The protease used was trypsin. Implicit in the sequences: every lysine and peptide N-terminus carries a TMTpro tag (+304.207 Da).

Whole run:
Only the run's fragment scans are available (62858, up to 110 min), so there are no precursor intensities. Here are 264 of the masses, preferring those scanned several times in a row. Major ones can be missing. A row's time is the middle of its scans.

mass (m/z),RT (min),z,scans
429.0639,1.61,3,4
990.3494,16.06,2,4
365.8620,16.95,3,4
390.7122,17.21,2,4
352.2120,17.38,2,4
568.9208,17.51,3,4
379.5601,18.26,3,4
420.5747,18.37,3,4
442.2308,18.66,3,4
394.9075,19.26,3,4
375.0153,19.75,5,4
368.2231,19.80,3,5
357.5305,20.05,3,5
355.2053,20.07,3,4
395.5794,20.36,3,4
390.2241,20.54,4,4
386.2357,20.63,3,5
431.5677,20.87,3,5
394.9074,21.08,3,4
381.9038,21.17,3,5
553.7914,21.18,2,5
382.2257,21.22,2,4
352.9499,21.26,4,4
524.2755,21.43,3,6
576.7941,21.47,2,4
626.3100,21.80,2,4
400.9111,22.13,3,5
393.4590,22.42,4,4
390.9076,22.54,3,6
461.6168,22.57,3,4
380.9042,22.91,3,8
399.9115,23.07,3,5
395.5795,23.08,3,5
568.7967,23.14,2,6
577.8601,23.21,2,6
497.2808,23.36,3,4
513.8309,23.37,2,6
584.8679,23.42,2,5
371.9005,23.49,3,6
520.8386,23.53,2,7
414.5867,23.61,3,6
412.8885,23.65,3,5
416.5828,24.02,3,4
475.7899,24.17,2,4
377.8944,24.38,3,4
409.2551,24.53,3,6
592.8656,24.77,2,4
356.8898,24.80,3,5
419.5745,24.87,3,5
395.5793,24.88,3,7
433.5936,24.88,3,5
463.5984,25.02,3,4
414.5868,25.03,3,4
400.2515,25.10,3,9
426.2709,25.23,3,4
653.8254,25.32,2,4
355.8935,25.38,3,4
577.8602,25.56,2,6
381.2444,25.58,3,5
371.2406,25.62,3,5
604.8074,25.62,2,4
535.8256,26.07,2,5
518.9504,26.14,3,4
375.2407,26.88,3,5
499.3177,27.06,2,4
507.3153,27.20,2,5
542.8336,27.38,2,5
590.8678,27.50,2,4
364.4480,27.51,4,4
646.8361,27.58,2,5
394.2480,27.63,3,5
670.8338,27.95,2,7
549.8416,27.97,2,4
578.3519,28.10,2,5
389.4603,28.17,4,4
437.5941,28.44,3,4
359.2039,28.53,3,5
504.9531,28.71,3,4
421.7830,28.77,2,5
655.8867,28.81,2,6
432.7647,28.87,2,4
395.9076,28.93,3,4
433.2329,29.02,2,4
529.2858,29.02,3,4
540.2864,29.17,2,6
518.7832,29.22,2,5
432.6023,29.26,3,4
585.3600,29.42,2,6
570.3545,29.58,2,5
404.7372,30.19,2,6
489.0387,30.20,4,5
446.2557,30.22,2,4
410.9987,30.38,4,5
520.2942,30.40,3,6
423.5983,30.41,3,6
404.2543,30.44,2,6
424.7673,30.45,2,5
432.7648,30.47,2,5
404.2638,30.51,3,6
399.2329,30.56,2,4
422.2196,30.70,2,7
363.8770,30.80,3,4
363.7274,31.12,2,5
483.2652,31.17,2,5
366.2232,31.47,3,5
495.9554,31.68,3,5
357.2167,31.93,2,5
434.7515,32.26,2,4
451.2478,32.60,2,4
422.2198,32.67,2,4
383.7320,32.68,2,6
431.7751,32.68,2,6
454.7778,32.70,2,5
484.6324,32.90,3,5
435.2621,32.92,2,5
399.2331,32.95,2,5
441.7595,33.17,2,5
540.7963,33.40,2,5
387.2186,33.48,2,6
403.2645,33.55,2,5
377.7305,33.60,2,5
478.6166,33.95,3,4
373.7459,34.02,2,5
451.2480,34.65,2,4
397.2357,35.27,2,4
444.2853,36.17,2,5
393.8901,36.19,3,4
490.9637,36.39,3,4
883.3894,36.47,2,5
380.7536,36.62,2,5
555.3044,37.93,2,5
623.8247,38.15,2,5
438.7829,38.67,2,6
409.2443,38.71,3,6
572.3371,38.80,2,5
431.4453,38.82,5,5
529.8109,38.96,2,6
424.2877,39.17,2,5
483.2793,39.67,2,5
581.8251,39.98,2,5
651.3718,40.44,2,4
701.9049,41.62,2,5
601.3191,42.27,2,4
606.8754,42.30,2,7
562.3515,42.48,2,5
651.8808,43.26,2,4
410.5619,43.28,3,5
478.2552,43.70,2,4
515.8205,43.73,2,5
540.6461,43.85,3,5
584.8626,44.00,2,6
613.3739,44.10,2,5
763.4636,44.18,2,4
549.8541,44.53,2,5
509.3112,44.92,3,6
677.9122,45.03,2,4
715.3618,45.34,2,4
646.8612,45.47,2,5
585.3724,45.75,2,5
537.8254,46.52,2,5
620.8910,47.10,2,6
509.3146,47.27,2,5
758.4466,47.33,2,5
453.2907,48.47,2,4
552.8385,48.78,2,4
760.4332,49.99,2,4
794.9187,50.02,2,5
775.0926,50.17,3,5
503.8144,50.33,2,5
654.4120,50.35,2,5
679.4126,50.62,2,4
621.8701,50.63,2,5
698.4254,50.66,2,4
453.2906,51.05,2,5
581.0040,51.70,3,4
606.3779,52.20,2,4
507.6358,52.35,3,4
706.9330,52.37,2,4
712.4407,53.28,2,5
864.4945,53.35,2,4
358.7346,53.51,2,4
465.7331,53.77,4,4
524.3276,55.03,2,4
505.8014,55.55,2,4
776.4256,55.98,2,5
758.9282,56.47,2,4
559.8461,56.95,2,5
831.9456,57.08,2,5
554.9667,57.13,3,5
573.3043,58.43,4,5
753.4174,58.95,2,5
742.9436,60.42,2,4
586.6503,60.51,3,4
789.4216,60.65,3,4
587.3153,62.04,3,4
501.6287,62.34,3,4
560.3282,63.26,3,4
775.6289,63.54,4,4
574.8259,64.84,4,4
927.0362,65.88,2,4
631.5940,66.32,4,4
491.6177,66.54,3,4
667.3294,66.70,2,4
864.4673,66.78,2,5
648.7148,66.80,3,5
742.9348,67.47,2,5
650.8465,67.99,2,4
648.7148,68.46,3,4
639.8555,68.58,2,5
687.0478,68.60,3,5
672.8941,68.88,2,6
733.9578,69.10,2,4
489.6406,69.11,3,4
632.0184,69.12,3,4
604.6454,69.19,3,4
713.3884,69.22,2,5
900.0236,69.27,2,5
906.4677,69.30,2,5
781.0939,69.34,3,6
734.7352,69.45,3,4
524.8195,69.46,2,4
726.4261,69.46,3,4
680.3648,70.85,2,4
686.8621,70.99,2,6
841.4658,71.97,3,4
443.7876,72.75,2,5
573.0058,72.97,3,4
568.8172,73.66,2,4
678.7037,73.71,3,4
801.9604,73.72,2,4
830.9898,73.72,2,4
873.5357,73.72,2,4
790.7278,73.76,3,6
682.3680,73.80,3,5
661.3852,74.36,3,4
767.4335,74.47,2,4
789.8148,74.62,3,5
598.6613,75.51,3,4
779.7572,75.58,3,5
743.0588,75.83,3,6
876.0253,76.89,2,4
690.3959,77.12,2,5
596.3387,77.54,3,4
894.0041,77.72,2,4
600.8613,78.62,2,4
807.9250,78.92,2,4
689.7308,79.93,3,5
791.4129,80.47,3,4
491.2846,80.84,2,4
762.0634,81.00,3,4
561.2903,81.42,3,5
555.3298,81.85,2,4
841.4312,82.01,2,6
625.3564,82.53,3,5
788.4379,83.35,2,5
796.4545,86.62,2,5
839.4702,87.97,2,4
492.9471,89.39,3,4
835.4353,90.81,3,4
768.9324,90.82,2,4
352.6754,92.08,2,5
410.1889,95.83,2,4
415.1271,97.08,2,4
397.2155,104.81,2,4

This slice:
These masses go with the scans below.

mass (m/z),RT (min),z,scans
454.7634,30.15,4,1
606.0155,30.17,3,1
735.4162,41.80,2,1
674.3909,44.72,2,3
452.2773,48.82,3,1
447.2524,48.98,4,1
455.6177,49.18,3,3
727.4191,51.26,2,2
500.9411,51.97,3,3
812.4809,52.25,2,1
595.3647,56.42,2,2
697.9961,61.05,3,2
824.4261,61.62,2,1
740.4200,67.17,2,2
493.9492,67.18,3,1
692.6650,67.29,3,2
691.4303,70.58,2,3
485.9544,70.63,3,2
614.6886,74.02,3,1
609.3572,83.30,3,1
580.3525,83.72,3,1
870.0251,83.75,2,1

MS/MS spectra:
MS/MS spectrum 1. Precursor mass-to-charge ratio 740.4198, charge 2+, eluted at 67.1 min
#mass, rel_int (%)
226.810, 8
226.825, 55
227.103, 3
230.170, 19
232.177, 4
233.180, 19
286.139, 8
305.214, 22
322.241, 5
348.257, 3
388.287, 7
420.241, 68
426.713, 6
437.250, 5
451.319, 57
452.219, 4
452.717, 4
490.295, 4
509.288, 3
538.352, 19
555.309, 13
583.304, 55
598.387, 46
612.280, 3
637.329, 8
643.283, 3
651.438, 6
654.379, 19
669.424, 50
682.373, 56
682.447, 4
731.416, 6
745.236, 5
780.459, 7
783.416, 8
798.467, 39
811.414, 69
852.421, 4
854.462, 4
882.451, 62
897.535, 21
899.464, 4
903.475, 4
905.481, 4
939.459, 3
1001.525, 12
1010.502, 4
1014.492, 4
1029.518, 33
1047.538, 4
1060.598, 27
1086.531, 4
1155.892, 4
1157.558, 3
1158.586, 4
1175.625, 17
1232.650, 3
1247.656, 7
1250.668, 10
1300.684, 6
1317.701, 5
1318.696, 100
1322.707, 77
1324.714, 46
Hits:
- DYVEAFK: 99%
Peaks accounted for: 451.319 [y1+] | 598.387 [y2+] | 669.424 [y3+] | 798.467 [y4+] | 897.535 [y5+] | 1060.598 [y6+] | 420.241 [b1+] | 583.304 [b2+] | 682.373 [b3+] | 811.414 [b4+] | 882.451 [b5+] | 1029.518 [b6+] | 780.459 [y4-H2O+] | 555.309 [a2+] | 654.379 [a3+] | 783.416 [a4+] | 854.462 [a5+] | 1001.525 [a6+] | 731.416 [p-H2O++] | 305.214 [intact tag]

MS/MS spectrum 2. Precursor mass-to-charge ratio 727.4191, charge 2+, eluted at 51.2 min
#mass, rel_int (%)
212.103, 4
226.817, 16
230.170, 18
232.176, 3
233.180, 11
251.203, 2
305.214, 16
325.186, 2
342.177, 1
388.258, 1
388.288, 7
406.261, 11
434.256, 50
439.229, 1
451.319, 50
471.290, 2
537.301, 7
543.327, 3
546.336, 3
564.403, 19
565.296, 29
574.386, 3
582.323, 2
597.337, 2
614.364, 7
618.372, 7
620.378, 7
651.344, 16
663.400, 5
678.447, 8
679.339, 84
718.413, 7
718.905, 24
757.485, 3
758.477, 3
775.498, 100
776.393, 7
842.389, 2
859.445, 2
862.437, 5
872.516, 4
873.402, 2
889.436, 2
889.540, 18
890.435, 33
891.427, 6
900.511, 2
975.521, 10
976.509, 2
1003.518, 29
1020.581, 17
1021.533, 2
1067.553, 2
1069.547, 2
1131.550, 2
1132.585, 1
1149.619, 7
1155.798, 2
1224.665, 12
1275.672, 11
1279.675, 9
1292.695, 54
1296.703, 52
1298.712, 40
Hits:
- EMNPNIK: 99%
Peaks accounted for: 451.319 [y1+] | 564.403 [y2+] | 678.447 [y3+] | 775.498 [y4+] | 889.540 [y5+] | 1020.581 [y6+] | 434.256 [b1+] | 565.296 [b2+] | 679.339 [b3+] | 776.393 [b4+] | 890.435 [b5+] | 1003.518 [b6+] | 757.485 [y4-H2O+] | 758.477 [y4-NH3+] | 872.516 [y5-NH3+] | 873.402 [b5-NH3+] | 406.261 [a1+] | 537.301 [a2+] | 651.344 [a3+] | 862.437 [a5+] | 975.521 [a6+] | 718.413 [p-H2O++] | 718.905 [p-NH3++] | 212.103 [int. NP] | 325.186 [int. PNI] | 439.229 [int. NPNI] | 305.214 [intact tag]

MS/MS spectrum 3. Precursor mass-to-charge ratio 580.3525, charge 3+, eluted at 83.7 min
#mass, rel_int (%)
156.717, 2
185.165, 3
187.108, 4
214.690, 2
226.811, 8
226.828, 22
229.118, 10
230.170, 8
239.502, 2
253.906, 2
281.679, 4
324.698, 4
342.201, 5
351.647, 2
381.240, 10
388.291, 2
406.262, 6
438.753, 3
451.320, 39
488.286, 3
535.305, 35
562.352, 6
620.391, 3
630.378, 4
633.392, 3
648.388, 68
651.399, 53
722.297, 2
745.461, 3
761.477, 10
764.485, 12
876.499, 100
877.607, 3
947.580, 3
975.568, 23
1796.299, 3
Hits:
- TQ(+0.98)LIDVIAEK: 99%
Peaks accounted for: 451.320 [y1+] | 651.399 [y3+] | 764.485 [y4+] | 406.262 [b1+] | 535.305 [b2+] | 648.388 [b3+] | 761.477 [b4+] | 876.499 [b5+] | 975.568 [b6+] | 562.352 [y2-H2O+] | 281.679 [y2-H2O++] | 633.392 [y3-H2O+] | 630.378 [b3-H2O+] | 620.391 [a3+] | 229.118 [int. ID] | 342.201 [int. LID]

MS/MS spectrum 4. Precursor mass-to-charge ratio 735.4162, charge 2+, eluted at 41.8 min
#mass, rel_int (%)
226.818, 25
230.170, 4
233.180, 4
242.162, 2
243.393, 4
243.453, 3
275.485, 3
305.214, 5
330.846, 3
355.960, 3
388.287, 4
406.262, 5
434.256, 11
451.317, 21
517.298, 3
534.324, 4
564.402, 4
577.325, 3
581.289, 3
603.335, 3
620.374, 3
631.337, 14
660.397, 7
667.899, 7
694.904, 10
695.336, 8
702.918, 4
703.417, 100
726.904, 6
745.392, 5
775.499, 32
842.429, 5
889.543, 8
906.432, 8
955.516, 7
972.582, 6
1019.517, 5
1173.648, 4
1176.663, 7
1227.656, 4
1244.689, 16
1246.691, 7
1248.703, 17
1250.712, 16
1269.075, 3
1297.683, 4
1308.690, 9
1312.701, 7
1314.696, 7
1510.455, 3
Compared with scan 2, this peptide measures about 15.99 Da heavier. The peaks in common include that scan's b1+, y1+, y2+, y4+ and y5+. Shifted by that mass: that scan's b2+ to 581.289, b3+ to 695.336, b5+ to 906.432, b6+ to 1019.517.
Hits:
- EM(+15.99)NPNIK: 95%
Peaks accounted for: 451.317 [y1+] | 564.402 [y2+] | 775.499 [y4+] | 889.543 [y5+] | 434.256 [b1+] | 581.289 [b2+] | 695.336 [b3+] | 906.432 [b5+] | 1019.517 [b6+] | 972.582 [y6-CH4SO+] | 631.337 [b3-CH4SO+] | 842.429 [b5-CH4SO+] | 955.516 [b6-CH4SO+] | 406.262 [a1+] | 703.417 [p-CH4SO++] | 726.904 [p-NH3++] | 305.214 [intact tag]

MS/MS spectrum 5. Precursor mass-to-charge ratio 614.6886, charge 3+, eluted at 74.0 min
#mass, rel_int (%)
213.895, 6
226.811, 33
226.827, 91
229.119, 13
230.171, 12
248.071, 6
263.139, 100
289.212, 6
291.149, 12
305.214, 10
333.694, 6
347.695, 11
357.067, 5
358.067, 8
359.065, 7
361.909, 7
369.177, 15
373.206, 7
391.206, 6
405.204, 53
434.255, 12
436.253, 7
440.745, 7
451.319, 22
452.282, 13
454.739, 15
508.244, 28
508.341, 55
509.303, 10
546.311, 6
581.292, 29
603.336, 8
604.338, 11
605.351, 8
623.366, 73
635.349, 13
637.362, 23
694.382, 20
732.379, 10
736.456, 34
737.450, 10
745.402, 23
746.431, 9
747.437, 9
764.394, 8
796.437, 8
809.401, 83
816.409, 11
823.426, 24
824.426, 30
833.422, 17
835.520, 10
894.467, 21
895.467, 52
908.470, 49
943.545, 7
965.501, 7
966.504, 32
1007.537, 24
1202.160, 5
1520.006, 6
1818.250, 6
Hits:
- EM(+15.99)LDVVVIDGK: 99%
Peaks accounted for: 451.319 [y1+] | 508.341 [y2+] | 623.366 [y3+] | 736.456 [y4+] | 835.520 [y5+] | 434.255 [b1+] | 581.292 [b2+] | 694.382 [b3+] | 809.401 [b4+] | 908.470 [b5+] | 1007.537 [b6+] | 605.351 [y3-H2O+] | 745.402 [b4-CH4SO+] | 943.545 [b6-CH4SO+] | 305.214 [intact tag]

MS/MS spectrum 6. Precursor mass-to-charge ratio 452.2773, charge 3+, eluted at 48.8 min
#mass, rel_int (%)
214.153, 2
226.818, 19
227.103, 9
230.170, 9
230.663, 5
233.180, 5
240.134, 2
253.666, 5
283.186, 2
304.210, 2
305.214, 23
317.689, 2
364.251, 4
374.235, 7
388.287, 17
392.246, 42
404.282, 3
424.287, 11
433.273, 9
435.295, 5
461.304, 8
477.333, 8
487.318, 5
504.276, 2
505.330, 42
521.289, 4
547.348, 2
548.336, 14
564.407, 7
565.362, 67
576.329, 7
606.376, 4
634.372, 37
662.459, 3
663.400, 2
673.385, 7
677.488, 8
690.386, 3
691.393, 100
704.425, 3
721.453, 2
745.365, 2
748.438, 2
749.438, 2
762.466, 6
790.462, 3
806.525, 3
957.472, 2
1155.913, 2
Hits:
- SIEGVNK: 95%
Peaks accounted for: 565.362 [y2+] | 283.186 [y2++] | 721.453 [y4+] | 392.246 [b1+] | 505.330 [b2+] | 634.372 [b3+] | 691.393 [b4+] | 790.462 [b5+] | 547.348 [y2-H2O+] | 548.336 [y2-NH3+] | 704.425 [y4-NH3+] | 487.318 [b2-H2O+] | 673.385 [b4-H2O+] | 364.251 [a1+] | 477.333 [a2+] | 606.376 [a3+] | 663.400 [a4+] | 762.466 [a5+] | 305.214 [intact tag]

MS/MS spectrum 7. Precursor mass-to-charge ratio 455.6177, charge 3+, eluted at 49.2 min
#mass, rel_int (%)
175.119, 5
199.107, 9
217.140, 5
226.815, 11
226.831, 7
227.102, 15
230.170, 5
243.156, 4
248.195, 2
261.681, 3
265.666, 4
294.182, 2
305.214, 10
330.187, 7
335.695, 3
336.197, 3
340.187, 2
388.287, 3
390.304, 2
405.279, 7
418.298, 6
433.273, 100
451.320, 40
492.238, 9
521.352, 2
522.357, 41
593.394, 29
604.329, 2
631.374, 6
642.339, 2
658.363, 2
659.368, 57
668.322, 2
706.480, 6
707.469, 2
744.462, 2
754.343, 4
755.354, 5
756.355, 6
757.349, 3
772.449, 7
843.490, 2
Hits:
- QPELAAK: 85%
- QPEIAAK: 15%
These differ only by I and L, which have the same mass.
Peaks accounted for (top candidate): 451.320 [y1+] | 522.357 [y2+] | 261.681 [y2++] | 593.394 [y3+] | 706.480 [y4+] | 433.273 [b1+] | 659.368 [b3+] | 772.449 [b4+] | 843.490 [b5+] | 642.339 [b3-NH3+] | 405.279 [a1+] | 631.374 [a3+] | 744.462 [a4+] | 199.107 [int. PE-CO] | 227.102 [int. PE] | 340.187 [int. PEL] | 305.214 [intact tag]

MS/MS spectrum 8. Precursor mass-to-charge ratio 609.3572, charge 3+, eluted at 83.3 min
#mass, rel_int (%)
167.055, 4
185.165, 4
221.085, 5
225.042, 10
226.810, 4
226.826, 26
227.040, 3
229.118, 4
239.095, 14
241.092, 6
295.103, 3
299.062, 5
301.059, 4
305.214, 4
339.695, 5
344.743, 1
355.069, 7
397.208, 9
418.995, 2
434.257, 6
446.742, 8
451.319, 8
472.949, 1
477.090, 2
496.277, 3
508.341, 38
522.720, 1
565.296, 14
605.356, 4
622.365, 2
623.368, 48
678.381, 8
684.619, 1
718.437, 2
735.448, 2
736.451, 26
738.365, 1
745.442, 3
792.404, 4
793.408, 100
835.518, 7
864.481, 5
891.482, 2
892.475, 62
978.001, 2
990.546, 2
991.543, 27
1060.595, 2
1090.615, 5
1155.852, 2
Against scan 5, this peptide measures about 15.99 Da lighter. The peaks in common include scan 5's b1+, y1+, y2+, y3+, y4+ and y5+. Moved by the same mass: scan 5's b2+ to 565.296, b3+ to 678.381, b4+ to 793.408, b5+ to 892.475, b6+ to 991.543.
Hits:
- EMLDVVVIDGK: 99%
Peaks accounted for: 451.319 [y1+] | 508.341 [y2+] | 623.368 [y3+] | 736.451 [y4+] | 835.518 [y5+] | 434.257 [b1+] | 565.296 [b2+] | 678.381 [b3+] | 793.408 [b4+] | 892.475 [b5+] | 991.543 [b6+] | 1090.615 [b7+] | 605.356 [y3-H2O+] | 718.437 [y4-H2O+] | 864.481 [a5+] | 229.118 [int. LD] | 305.214 [intact tag]

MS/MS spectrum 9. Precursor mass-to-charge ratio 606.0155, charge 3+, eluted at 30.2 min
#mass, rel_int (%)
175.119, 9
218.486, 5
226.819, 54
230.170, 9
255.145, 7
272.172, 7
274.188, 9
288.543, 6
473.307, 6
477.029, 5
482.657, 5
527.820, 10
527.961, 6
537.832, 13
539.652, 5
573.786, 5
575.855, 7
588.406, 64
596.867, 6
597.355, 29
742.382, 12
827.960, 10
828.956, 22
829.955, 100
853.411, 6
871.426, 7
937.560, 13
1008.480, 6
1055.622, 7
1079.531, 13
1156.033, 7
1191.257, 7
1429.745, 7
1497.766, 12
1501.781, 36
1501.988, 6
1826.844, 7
Hits:
- KAHQ(+0.98)IENNPR: 99%
Peaks accounted for: 175.119 [y1+] | 272.172 [y2+] | 742.382 [y6+] | 871.426 [y7+] | 1008.480 [y8+] | 1079.531 [y9+] | 473.307 [b3++] | 537.832 [b4++] | 255.145 [y2-NH3+] | 853.411 [y7-H2O+]

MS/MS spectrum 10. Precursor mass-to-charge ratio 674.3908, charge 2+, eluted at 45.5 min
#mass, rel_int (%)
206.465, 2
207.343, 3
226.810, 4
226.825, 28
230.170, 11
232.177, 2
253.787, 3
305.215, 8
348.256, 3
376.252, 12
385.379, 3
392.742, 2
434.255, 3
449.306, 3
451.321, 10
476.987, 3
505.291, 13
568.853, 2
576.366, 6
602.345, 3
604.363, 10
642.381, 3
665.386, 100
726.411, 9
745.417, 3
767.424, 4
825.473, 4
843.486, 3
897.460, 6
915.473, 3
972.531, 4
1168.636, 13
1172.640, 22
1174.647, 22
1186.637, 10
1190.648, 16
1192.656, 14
Hits: none found

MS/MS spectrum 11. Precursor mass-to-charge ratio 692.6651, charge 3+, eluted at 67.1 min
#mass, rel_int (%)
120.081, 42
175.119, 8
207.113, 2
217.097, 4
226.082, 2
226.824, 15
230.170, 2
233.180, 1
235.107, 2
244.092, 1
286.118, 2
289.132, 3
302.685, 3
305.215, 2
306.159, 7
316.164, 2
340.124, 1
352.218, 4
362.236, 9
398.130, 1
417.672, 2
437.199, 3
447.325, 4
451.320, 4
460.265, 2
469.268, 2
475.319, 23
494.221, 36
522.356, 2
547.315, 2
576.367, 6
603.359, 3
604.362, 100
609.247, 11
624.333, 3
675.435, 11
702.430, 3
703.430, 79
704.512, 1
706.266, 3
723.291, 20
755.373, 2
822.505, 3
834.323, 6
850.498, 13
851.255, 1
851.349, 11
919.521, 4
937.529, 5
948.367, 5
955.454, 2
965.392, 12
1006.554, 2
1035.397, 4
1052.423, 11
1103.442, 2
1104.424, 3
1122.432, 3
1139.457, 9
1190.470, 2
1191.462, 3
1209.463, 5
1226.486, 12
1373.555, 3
Hits:
- GIEVFSSSNQNDGMMR: 99%
Peaks accounted for: 175.119 [y1+] | 306.159 [y2+] | 437.199 [y3+] | 494.221 [y4+] | 609.247 [y5+] | 723.291 [y6+] | 851.349 [y7+] | 965.392 [y8+] | 1052.423 [y9+] | 1139.457 [y10+] | 1226.486 [y11+] | 1373.555 [y12+] | 362.236 [b1+] | 475.319 [b2+] | 604.362 [b3+] | 703.430 [b4+] | 850.498 [b5+] | 937.529 [b6+] | 289.132 [y2-NH3+] | 706.266 [y6-NH3+] | 834.323 [y7-NH3+] | 948.367 [y8-NH3+] | 1035.397 [y9-NH3+] | 1122.432 [y10-NH3+] | 1209.463 [y11-NH3+] | 919.521 [b6-H2O+] | 1006.554 [b7-H2O+] | 447.325 [a2+] | 576.367 [a3+] | 675.435 [a4+] | 822.505 [a5+] | 207.113 [int. FS-CO] | 217.097 [int. FS-H2O] | 235.107 [int. FS] | 120.081 [F immonium] | 305.215 [intact tag]

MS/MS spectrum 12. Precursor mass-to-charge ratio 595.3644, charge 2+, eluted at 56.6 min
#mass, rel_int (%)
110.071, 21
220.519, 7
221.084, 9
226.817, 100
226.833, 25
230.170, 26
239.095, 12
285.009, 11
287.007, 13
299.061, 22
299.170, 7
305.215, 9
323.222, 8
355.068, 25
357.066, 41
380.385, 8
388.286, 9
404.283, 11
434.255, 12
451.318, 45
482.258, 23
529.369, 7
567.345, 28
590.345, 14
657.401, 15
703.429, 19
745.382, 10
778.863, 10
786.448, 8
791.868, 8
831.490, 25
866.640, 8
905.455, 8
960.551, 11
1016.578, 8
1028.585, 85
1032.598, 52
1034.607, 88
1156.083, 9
Hits:
- VEGIQIAR: 80%
Peaks accounted for: 657.401 [y6+] | 786.448 [y7+] | 404.283 [b1+] | 590.345 [b3+] | 703.429 [b4+] | 831.490 [b5+] | 305.215 [intact tag]

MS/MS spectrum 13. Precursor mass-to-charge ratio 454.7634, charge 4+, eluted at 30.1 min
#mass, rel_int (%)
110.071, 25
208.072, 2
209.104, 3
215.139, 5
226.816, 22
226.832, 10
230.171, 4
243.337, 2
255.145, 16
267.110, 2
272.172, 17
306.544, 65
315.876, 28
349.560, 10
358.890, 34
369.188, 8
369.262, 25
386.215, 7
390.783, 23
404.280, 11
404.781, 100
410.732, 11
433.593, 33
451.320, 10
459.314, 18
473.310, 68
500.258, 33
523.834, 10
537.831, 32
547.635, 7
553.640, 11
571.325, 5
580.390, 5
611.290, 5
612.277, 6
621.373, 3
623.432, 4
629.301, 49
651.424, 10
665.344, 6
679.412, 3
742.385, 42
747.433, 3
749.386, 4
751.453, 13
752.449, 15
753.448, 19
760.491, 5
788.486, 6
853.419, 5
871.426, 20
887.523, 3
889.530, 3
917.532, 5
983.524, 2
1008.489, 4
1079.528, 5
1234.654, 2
Same neutral mass as scan 9, at another charge and at about the same time. Recurring here: that scan's b3++, b4++, y2+, y6+, y7+, y8+ and y9+.
Hits:
- KAHQ(+0.98)IENNPR: 99%
Peaks accounted for: 272.172 [y2+] | 386.215 [y3+] | 500.258 [y4+] | 629.301 [y5+] | 742.385 [y6+] | 871.426 [y7+] | 1008.489 [y8+] | 1079.528 [y9+] | 369.262 [b1++] | 404.781 [b2++] | 473.310 [b3++] | 315.876 [b3+++] | 537.831 [b4++] | 358.890 [b4+++] | 255.145 [y2-NH3+] | 369.188 [y3-NH3+] | 611.290 [y5-H2O+] | 612.277 [y5-NH3+] | 853.419 [y7-H2O+] | 209.104 [int. AH] | 267.110 [int. HQ(+0.98)] | 110.071 [H immonium]

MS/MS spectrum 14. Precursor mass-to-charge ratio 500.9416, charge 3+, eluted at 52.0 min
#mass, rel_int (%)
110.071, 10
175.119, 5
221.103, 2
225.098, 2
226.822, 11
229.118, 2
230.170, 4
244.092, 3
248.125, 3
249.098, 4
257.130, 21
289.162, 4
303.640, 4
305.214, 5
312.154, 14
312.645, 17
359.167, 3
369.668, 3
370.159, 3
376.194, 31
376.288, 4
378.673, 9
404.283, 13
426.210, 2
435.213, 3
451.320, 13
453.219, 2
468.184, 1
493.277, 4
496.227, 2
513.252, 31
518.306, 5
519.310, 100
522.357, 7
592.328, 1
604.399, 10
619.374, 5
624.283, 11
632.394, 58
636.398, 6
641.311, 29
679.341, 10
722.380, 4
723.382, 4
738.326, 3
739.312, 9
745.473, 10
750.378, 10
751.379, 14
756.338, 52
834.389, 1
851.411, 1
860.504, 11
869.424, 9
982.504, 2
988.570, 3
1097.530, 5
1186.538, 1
Hits:
- VDLLN(+0.98)QHSNR: 99%
Peaks accounted for: 175.119 [y1+] | 289.162 [y2+] | 376.194 [y3+] | 513.252 [y4+] | 257.130 [y4++] | 641.311 [y5+] | 756.338 [y6+] | 378.673 [y6++] | 869.424 [y7+] | 435.213 [y7++] | 982.504 [y8+] | 1097.530 [y9+] | 404.283 [b1+] | 519.310 [b2+] | 632.394 [b3+] | 745.473 [b4+] | 860.504 [b5+] | 988.570 [b6+] | 359.167 [y3-NH3+] | 496.227 [y4-NH3+] | 248.125 [y4-H2O++] | 624.283 [y5-NH3+] | 312.154 [y5-H2O++] | 312.645 [y5-NH3++] | 738.326 [y6-H2O+] | 739.312 [y6-NH3+] | 369.668 [y6-H2O++] | 370.159 [y6-NH3++] | 851.411 [y7-H2O+] | 426.210 [y7-H2O++] | 376.288 [a1+] | 604.399 [a3+] | 225.098 [int. HS] | 229.118 [int. DL] | 244.092 [int. N(+0.98)Q] | 468.184 [int. N(+0.98)QHS] | 110.071 [H immonium] | 305.214 [intact tag]

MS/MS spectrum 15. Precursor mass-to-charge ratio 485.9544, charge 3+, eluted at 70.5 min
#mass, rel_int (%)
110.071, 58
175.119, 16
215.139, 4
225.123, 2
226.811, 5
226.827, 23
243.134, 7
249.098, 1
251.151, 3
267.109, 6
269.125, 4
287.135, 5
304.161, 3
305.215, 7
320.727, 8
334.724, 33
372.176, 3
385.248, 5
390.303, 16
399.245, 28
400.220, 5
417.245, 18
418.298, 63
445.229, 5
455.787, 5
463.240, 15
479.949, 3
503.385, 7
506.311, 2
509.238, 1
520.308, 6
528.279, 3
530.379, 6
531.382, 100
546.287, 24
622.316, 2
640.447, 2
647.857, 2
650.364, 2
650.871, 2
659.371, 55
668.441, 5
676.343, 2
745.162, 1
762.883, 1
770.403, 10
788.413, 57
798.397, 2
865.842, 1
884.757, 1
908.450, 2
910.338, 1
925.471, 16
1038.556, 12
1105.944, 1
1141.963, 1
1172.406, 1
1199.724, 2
Hits:
- ILHELELER: 99%
Peaks accounted for: 175.119 [y1+] | 304.161 [y2+] | 417.245 [y3+] | 546.287 [y4+] | 659.371 [y5+] | 788.413 [y6+] | 925.471 [y7+] | 463.240 [y7++] | 1038.556 [y8+] | 418.298 [b1+] | 531.382 [b2+] | 668.441 [b3+] | 334.724 [b3++] | 399.245 [b4++] | 455.787 [b5++] | 520.308 [b6++] | 287.135 [y2-NH3+] | 400.220 [y3-NH3+] | 528.279 [y4-H2O+] | 770.403 [y6-H2O+] | 908.450 [y7-NH3+] | 390.303 [a1+] | 503.385 [a2+] | 640.447 [a3+] | 479.949 [p-H2O+++] | 215.139 [int. EL-CO] | 225.123 [int. EL-H2O] | 243.134 [int. EL] | 249.098 [int. HE-H2O] | 251.151 [int. LH] | 267.109 [int. HE] | 372.176 [int. ELE] | 509.238 [int. HELE] | 110.071 [H immonium] | 305.215 [intact tag]

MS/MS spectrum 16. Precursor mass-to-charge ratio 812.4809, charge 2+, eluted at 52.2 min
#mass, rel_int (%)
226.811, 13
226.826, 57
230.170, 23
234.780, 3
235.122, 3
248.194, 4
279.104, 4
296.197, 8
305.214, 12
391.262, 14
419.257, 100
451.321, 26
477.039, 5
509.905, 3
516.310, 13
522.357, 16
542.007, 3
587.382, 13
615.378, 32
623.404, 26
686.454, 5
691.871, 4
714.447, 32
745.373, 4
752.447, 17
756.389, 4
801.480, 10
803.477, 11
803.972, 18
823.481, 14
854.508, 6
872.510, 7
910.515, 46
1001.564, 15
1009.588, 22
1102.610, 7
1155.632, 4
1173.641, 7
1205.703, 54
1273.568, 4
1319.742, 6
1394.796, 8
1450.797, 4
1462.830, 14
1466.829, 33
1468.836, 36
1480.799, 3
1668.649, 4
Hits:
- NPVVSAETAK: 99%
Peaks accounted for: 451.321 [y1+] | 522.357 [y2+] | 623.404 [y3+] | 752.447 [y4+] | 823.481 [y5+] | 910.515 [y6+] | 1009.588 [y7+] | 1205.703 [y9+] | 419.257 [b1+] | 516.310 [b2+] | 615.378 [b3+] | 714.447 [b4+] | 801.480 [b5+] | 872.510 [b6+] | 1001.564 [b7+] | 1102.610 [b8+] | 1173.641 [b9+] | 854.508 [b6-H2O+] | 1155.632 [b9-H2O+] | 391.262 [a1+] | 587.382 [a3+] | 686.454 [a4+] | 803.477 [p-H2O++] | 803.972 [p-NH3++] | 296.197 [int. PVV] | 305.214 [intact tag]

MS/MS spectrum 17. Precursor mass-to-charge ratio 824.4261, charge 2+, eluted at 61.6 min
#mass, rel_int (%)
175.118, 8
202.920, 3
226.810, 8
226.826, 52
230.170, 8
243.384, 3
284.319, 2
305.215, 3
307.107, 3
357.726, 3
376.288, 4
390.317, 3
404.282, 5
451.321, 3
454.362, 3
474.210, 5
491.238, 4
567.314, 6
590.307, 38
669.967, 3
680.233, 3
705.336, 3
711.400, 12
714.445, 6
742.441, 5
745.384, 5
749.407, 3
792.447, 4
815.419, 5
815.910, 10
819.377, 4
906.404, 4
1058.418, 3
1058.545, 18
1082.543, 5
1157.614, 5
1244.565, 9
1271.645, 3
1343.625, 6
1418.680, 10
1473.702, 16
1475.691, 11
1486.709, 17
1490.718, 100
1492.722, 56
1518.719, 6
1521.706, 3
Hits:
- VD(-18.01)QLSNDVNAMR: 85%
Peaks accounted for: 175.118 [y1+] | 491.238 [y4+] | 590.307 [y5+] | 705.336 [y6+] | 819.377 [y7+] | 906.404 [y8+] | 1244.565 [y11+] | 404.282 [b1+] | 742.441 [b4+] | 1058.545 [b7+] | 1157.614 [b8+] | 1271.645 [b9+] | 474.210 [y4-NH3+] | 376.288 [a1+] | 714.445 [a4+] | 815.419 [p-H2O++] | 815.910 [p-NH3++] | 305.215 [intact tag]

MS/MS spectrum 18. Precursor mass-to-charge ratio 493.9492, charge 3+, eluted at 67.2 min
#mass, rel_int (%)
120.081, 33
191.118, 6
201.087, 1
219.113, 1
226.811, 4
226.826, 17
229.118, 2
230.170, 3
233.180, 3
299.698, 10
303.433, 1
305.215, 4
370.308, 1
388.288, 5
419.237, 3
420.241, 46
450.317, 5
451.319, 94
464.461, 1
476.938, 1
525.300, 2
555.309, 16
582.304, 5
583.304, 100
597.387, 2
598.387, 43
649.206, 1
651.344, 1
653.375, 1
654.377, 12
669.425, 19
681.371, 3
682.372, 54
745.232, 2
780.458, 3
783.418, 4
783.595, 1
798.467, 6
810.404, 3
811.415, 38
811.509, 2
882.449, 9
The same neutral mass as scan 1, at another charge and at about the same time. Recurring here: that scan's b2+, b3+, b4+, b5+, y1+, y2+, y3+ and y4+.
Hits:
- DYVEAFK: 99%
Peaks accounted for: 451.319 [y1+] | 598.387 [y2+] | 299.698 [y2++] | 669.425 [y3+] | 798.467 [y4+] | 420.241 [b1+] | 583.304 [b2+] | 682.372 [b3+] | 811.415 [b4+] | 882.449 [b5+] | 780.458 [y4-H2O+] | 555.309 [a2+] | 654.377 [a3+] | 783.418 [a4+] | 191.118 [int. AF-CO] | 201.087 [int. EA] | 219.113 [int. AF] | 229.118 [int. VE] | 120.081 [F immonium] | 305.215 [intact tag]

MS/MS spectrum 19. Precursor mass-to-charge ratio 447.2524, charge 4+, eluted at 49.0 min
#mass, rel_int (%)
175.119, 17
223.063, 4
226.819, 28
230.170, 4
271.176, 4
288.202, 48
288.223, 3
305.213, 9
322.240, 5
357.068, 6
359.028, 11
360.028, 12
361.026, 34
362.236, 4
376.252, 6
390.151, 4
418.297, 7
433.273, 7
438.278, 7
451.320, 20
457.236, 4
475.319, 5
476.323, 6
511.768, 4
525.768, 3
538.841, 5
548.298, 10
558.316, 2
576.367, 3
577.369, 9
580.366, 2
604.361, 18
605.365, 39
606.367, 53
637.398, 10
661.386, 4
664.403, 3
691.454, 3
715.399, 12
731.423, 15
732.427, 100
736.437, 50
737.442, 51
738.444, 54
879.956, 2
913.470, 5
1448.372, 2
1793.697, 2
Hits:
- QDLDHHVWK: 90%
Peaks accounted for: 451.320 [y1+] | 637.398 [y2+] | 433.273 [b1+] | 548.298 [b2+] | 661.386 [b3+] | 913.470 [b5+] | 457.236 [b5++] | 525.768 [b6++] | 305.213 [intact tag]

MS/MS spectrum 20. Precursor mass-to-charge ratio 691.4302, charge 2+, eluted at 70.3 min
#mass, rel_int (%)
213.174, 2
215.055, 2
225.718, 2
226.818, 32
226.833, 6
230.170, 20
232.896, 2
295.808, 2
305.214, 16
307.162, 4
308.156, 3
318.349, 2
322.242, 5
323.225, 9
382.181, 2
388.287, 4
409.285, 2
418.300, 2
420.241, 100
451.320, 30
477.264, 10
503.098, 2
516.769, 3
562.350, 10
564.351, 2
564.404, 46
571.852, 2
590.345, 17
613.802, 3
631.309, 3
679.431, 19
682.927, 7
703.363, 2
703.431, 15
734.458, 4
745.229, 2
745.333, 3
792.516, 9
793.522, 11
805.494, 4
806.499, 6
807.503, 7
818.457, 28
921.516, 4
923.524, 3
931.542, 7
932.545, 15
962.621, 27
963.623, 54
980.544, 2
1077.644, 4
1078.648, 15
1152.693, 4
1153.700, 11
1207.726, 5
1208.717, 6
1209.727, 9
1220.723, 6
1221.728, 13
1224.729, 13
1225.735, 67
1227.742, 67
Hits:
- N(+0.98)GIIDLK: 99%
Peaks accounted for: 451.320 [y1+] | 564.404 [y2+] | 679.431 [y3+] | 792.516 [y4+] | 962.621 [y6+] | 420.241 [b1+] | 477.264 [b2+] | 590.345 [b3+] | 703.431 [b4+] | 818.457 [b5+] | 931.542 [b6+] | 562.350 [a3+] | 305.214 [intact tag]

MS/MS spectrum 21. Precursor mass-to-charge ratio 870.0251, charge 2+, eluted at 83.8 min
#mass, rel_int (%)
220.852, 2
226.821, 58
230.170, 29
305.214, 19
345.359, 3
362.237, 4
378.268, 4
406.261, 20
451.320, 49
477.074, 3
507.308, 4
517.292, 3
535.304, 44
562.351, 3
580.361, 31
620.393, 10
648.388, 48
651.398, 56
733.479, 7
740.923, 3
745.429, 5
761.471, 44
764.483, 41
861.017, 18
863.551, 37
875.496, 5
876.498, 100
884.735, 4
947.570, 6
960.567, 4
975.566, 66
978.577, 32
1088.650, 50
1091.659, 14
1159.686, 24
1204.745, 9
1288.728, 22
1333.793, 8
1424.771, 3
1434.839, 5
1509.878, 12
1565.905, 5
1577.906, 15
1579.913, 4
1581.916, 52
The same neutral mass as scan 3, at another charge and at about the same time. Recurring here: that scan's b2+, b3+, b4+, b5+, b6+, y1+, y3+ and y4+.
Hits:
- TQ(+0.98)LIDVIAEK: 99%
Peaks accounted for: 451.320 [y1+] | 580.361 [y2+] | 651.398 [y3+] | 764.483 [y4+] | 863.551 [y5+] | 978.577 [y6+] | 1091.659 [y7+] | 1204.745 [y8+] | 1333.793 [y9+] | 406.261 [b1+] | 535.304 [b2+] | 648.388 [b3+] | 761.471 [b4+] | 876.498 [b5+] | 975.566 [b6+] | 1088.650 [b7+] | 1159.686 [b8+] | 1288.728 [b9+] | 562.351 [y2-H2O+] | 960.567 [y6-H2O+] | 517.292 [b2-H2O+] | 378.268 [a1+] | 507.308 [a2+] | 620.393 [a3+] | 733.479 [a4+] | 947.570 [a6+] | 861.017 [p-H2O++] | 305.214 [intact tag]

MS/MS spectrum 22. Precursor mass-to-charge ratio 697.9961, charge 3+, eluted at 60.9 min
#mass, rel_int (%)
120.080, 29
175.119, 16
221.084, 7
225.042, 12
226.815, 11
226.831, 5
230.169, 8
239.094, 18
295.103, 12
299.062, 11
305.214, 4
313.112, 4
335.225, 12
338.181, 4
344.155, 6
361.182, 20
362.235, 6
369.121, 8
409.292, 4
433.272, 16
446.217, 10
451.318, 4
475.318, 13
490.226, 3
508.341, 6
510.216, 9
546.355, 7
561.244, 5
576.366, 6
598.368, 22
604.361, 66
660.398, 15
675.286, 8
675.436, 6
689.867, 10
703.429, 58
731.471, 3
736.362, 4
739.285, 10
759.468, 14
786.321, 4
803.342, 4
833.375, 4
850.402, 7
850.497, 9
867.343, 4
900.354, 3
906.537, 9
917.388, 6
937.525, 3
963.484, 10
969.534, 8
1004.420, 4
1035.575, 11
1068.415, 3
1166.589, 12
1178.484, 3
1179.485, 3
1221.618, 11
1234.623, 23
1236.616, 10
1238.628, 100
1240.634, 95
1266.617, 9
Compared with scan 11, this peptide measures about 15.99 Da heavier. Shared peaks include scan 11's b1+, b2+, b3+, b4+, b5+, b6+ and y1+. Shifted by that mass: scan 11's y4+ to 510.216, y6+ to 739.285, y7+ to 867.343, y9+ to 1068.415.
Hits:
- GIEVFSSSNQNDGM(+15.99)MR: 60%
- GIEVFSSSNQNDGMM(+15.99)R: 40%
Positional isomers that this scan does not fully resolve.
Peaks accounted for (top candidate): 175.119 [y1+] | 510.216 [y4+] | 739.285 [y6+] | 867.343 [y7+] | 1068.415 [y9+] | 362.235 [b1+] | 475.318 [b2+] | 604.361 [b3+] | 703.429 [b4+] | 850.497 [b5+] | 937.525 [b6+] | 446.217 [y4-CH4SO+] | 561.244 [y5-CH4SO+] | 675.286 [y6-CH4SO+] | 803.342 [y7-CH4SO+] | 917.388 [y8-CH4SO+] | 1004.420 [y9-CH4SO+] | 1178.484 [y11-CH4SO+] | 576.366 [a3+] | 675.436 [a4+] | 120.080 [F immonium] | 305.214 [intact tag] | 1179.485 [y11-CH4SO+ M+1]
Likely interfering peptide: QLNVFEGER, charge 2, m/z 698.38; its peaks: 361.182 [y3+] | 490.226 [y4+] | 546.355 [b2+] | 660.398 [b3+] | 736.362 [y6+] | 759.468 [b4+] | 850.402 [y7+] | 906.537 [b5+] | 963.484 [y8+] | 1035.575 [b6+]

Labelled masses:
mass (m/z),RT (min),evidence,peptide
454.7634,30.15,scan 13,KAHQ(+0.98)IENNPR
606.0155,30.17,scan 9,KAHQ(+0.98)IENNPR
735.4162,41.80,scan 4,EM(+15.99)NPNIK
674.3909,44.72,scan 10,not assigned
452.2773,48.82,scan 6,SIEGVNK
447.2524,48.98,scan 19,QDLDHHVWK
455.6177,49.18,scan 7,QPELAAK
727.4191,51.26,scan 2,EMNPNIK
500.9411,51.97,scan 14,VDLLN(+0.98)QHSNR
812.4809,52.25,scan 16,NPVVSAETAK
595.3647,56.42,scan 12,VEGIQIAR (uncertain)
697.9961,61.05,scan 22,GIEVFSSSNQNDGM(+15.99)MR (site uncertain)
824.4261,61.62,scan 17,VD(-18.01)QLSNDVNAMR
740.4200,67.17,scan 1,DYVEAFK
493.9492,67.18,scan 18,DYVEAFK
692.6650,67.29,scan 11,GIEVFSSSNQNDGMMR
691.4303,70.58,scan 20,N(+0.98)GIIDLK
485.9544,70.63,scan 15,ILHELELER
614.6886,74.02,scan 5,EM(+15.99)LDVVVIDGK
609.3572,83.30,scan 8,EMLDVVVIDGK
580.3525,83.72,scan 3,TQ(+0.98)LIDVIAEK
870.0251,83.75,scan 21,TQ(+0.98)LIDVIAEK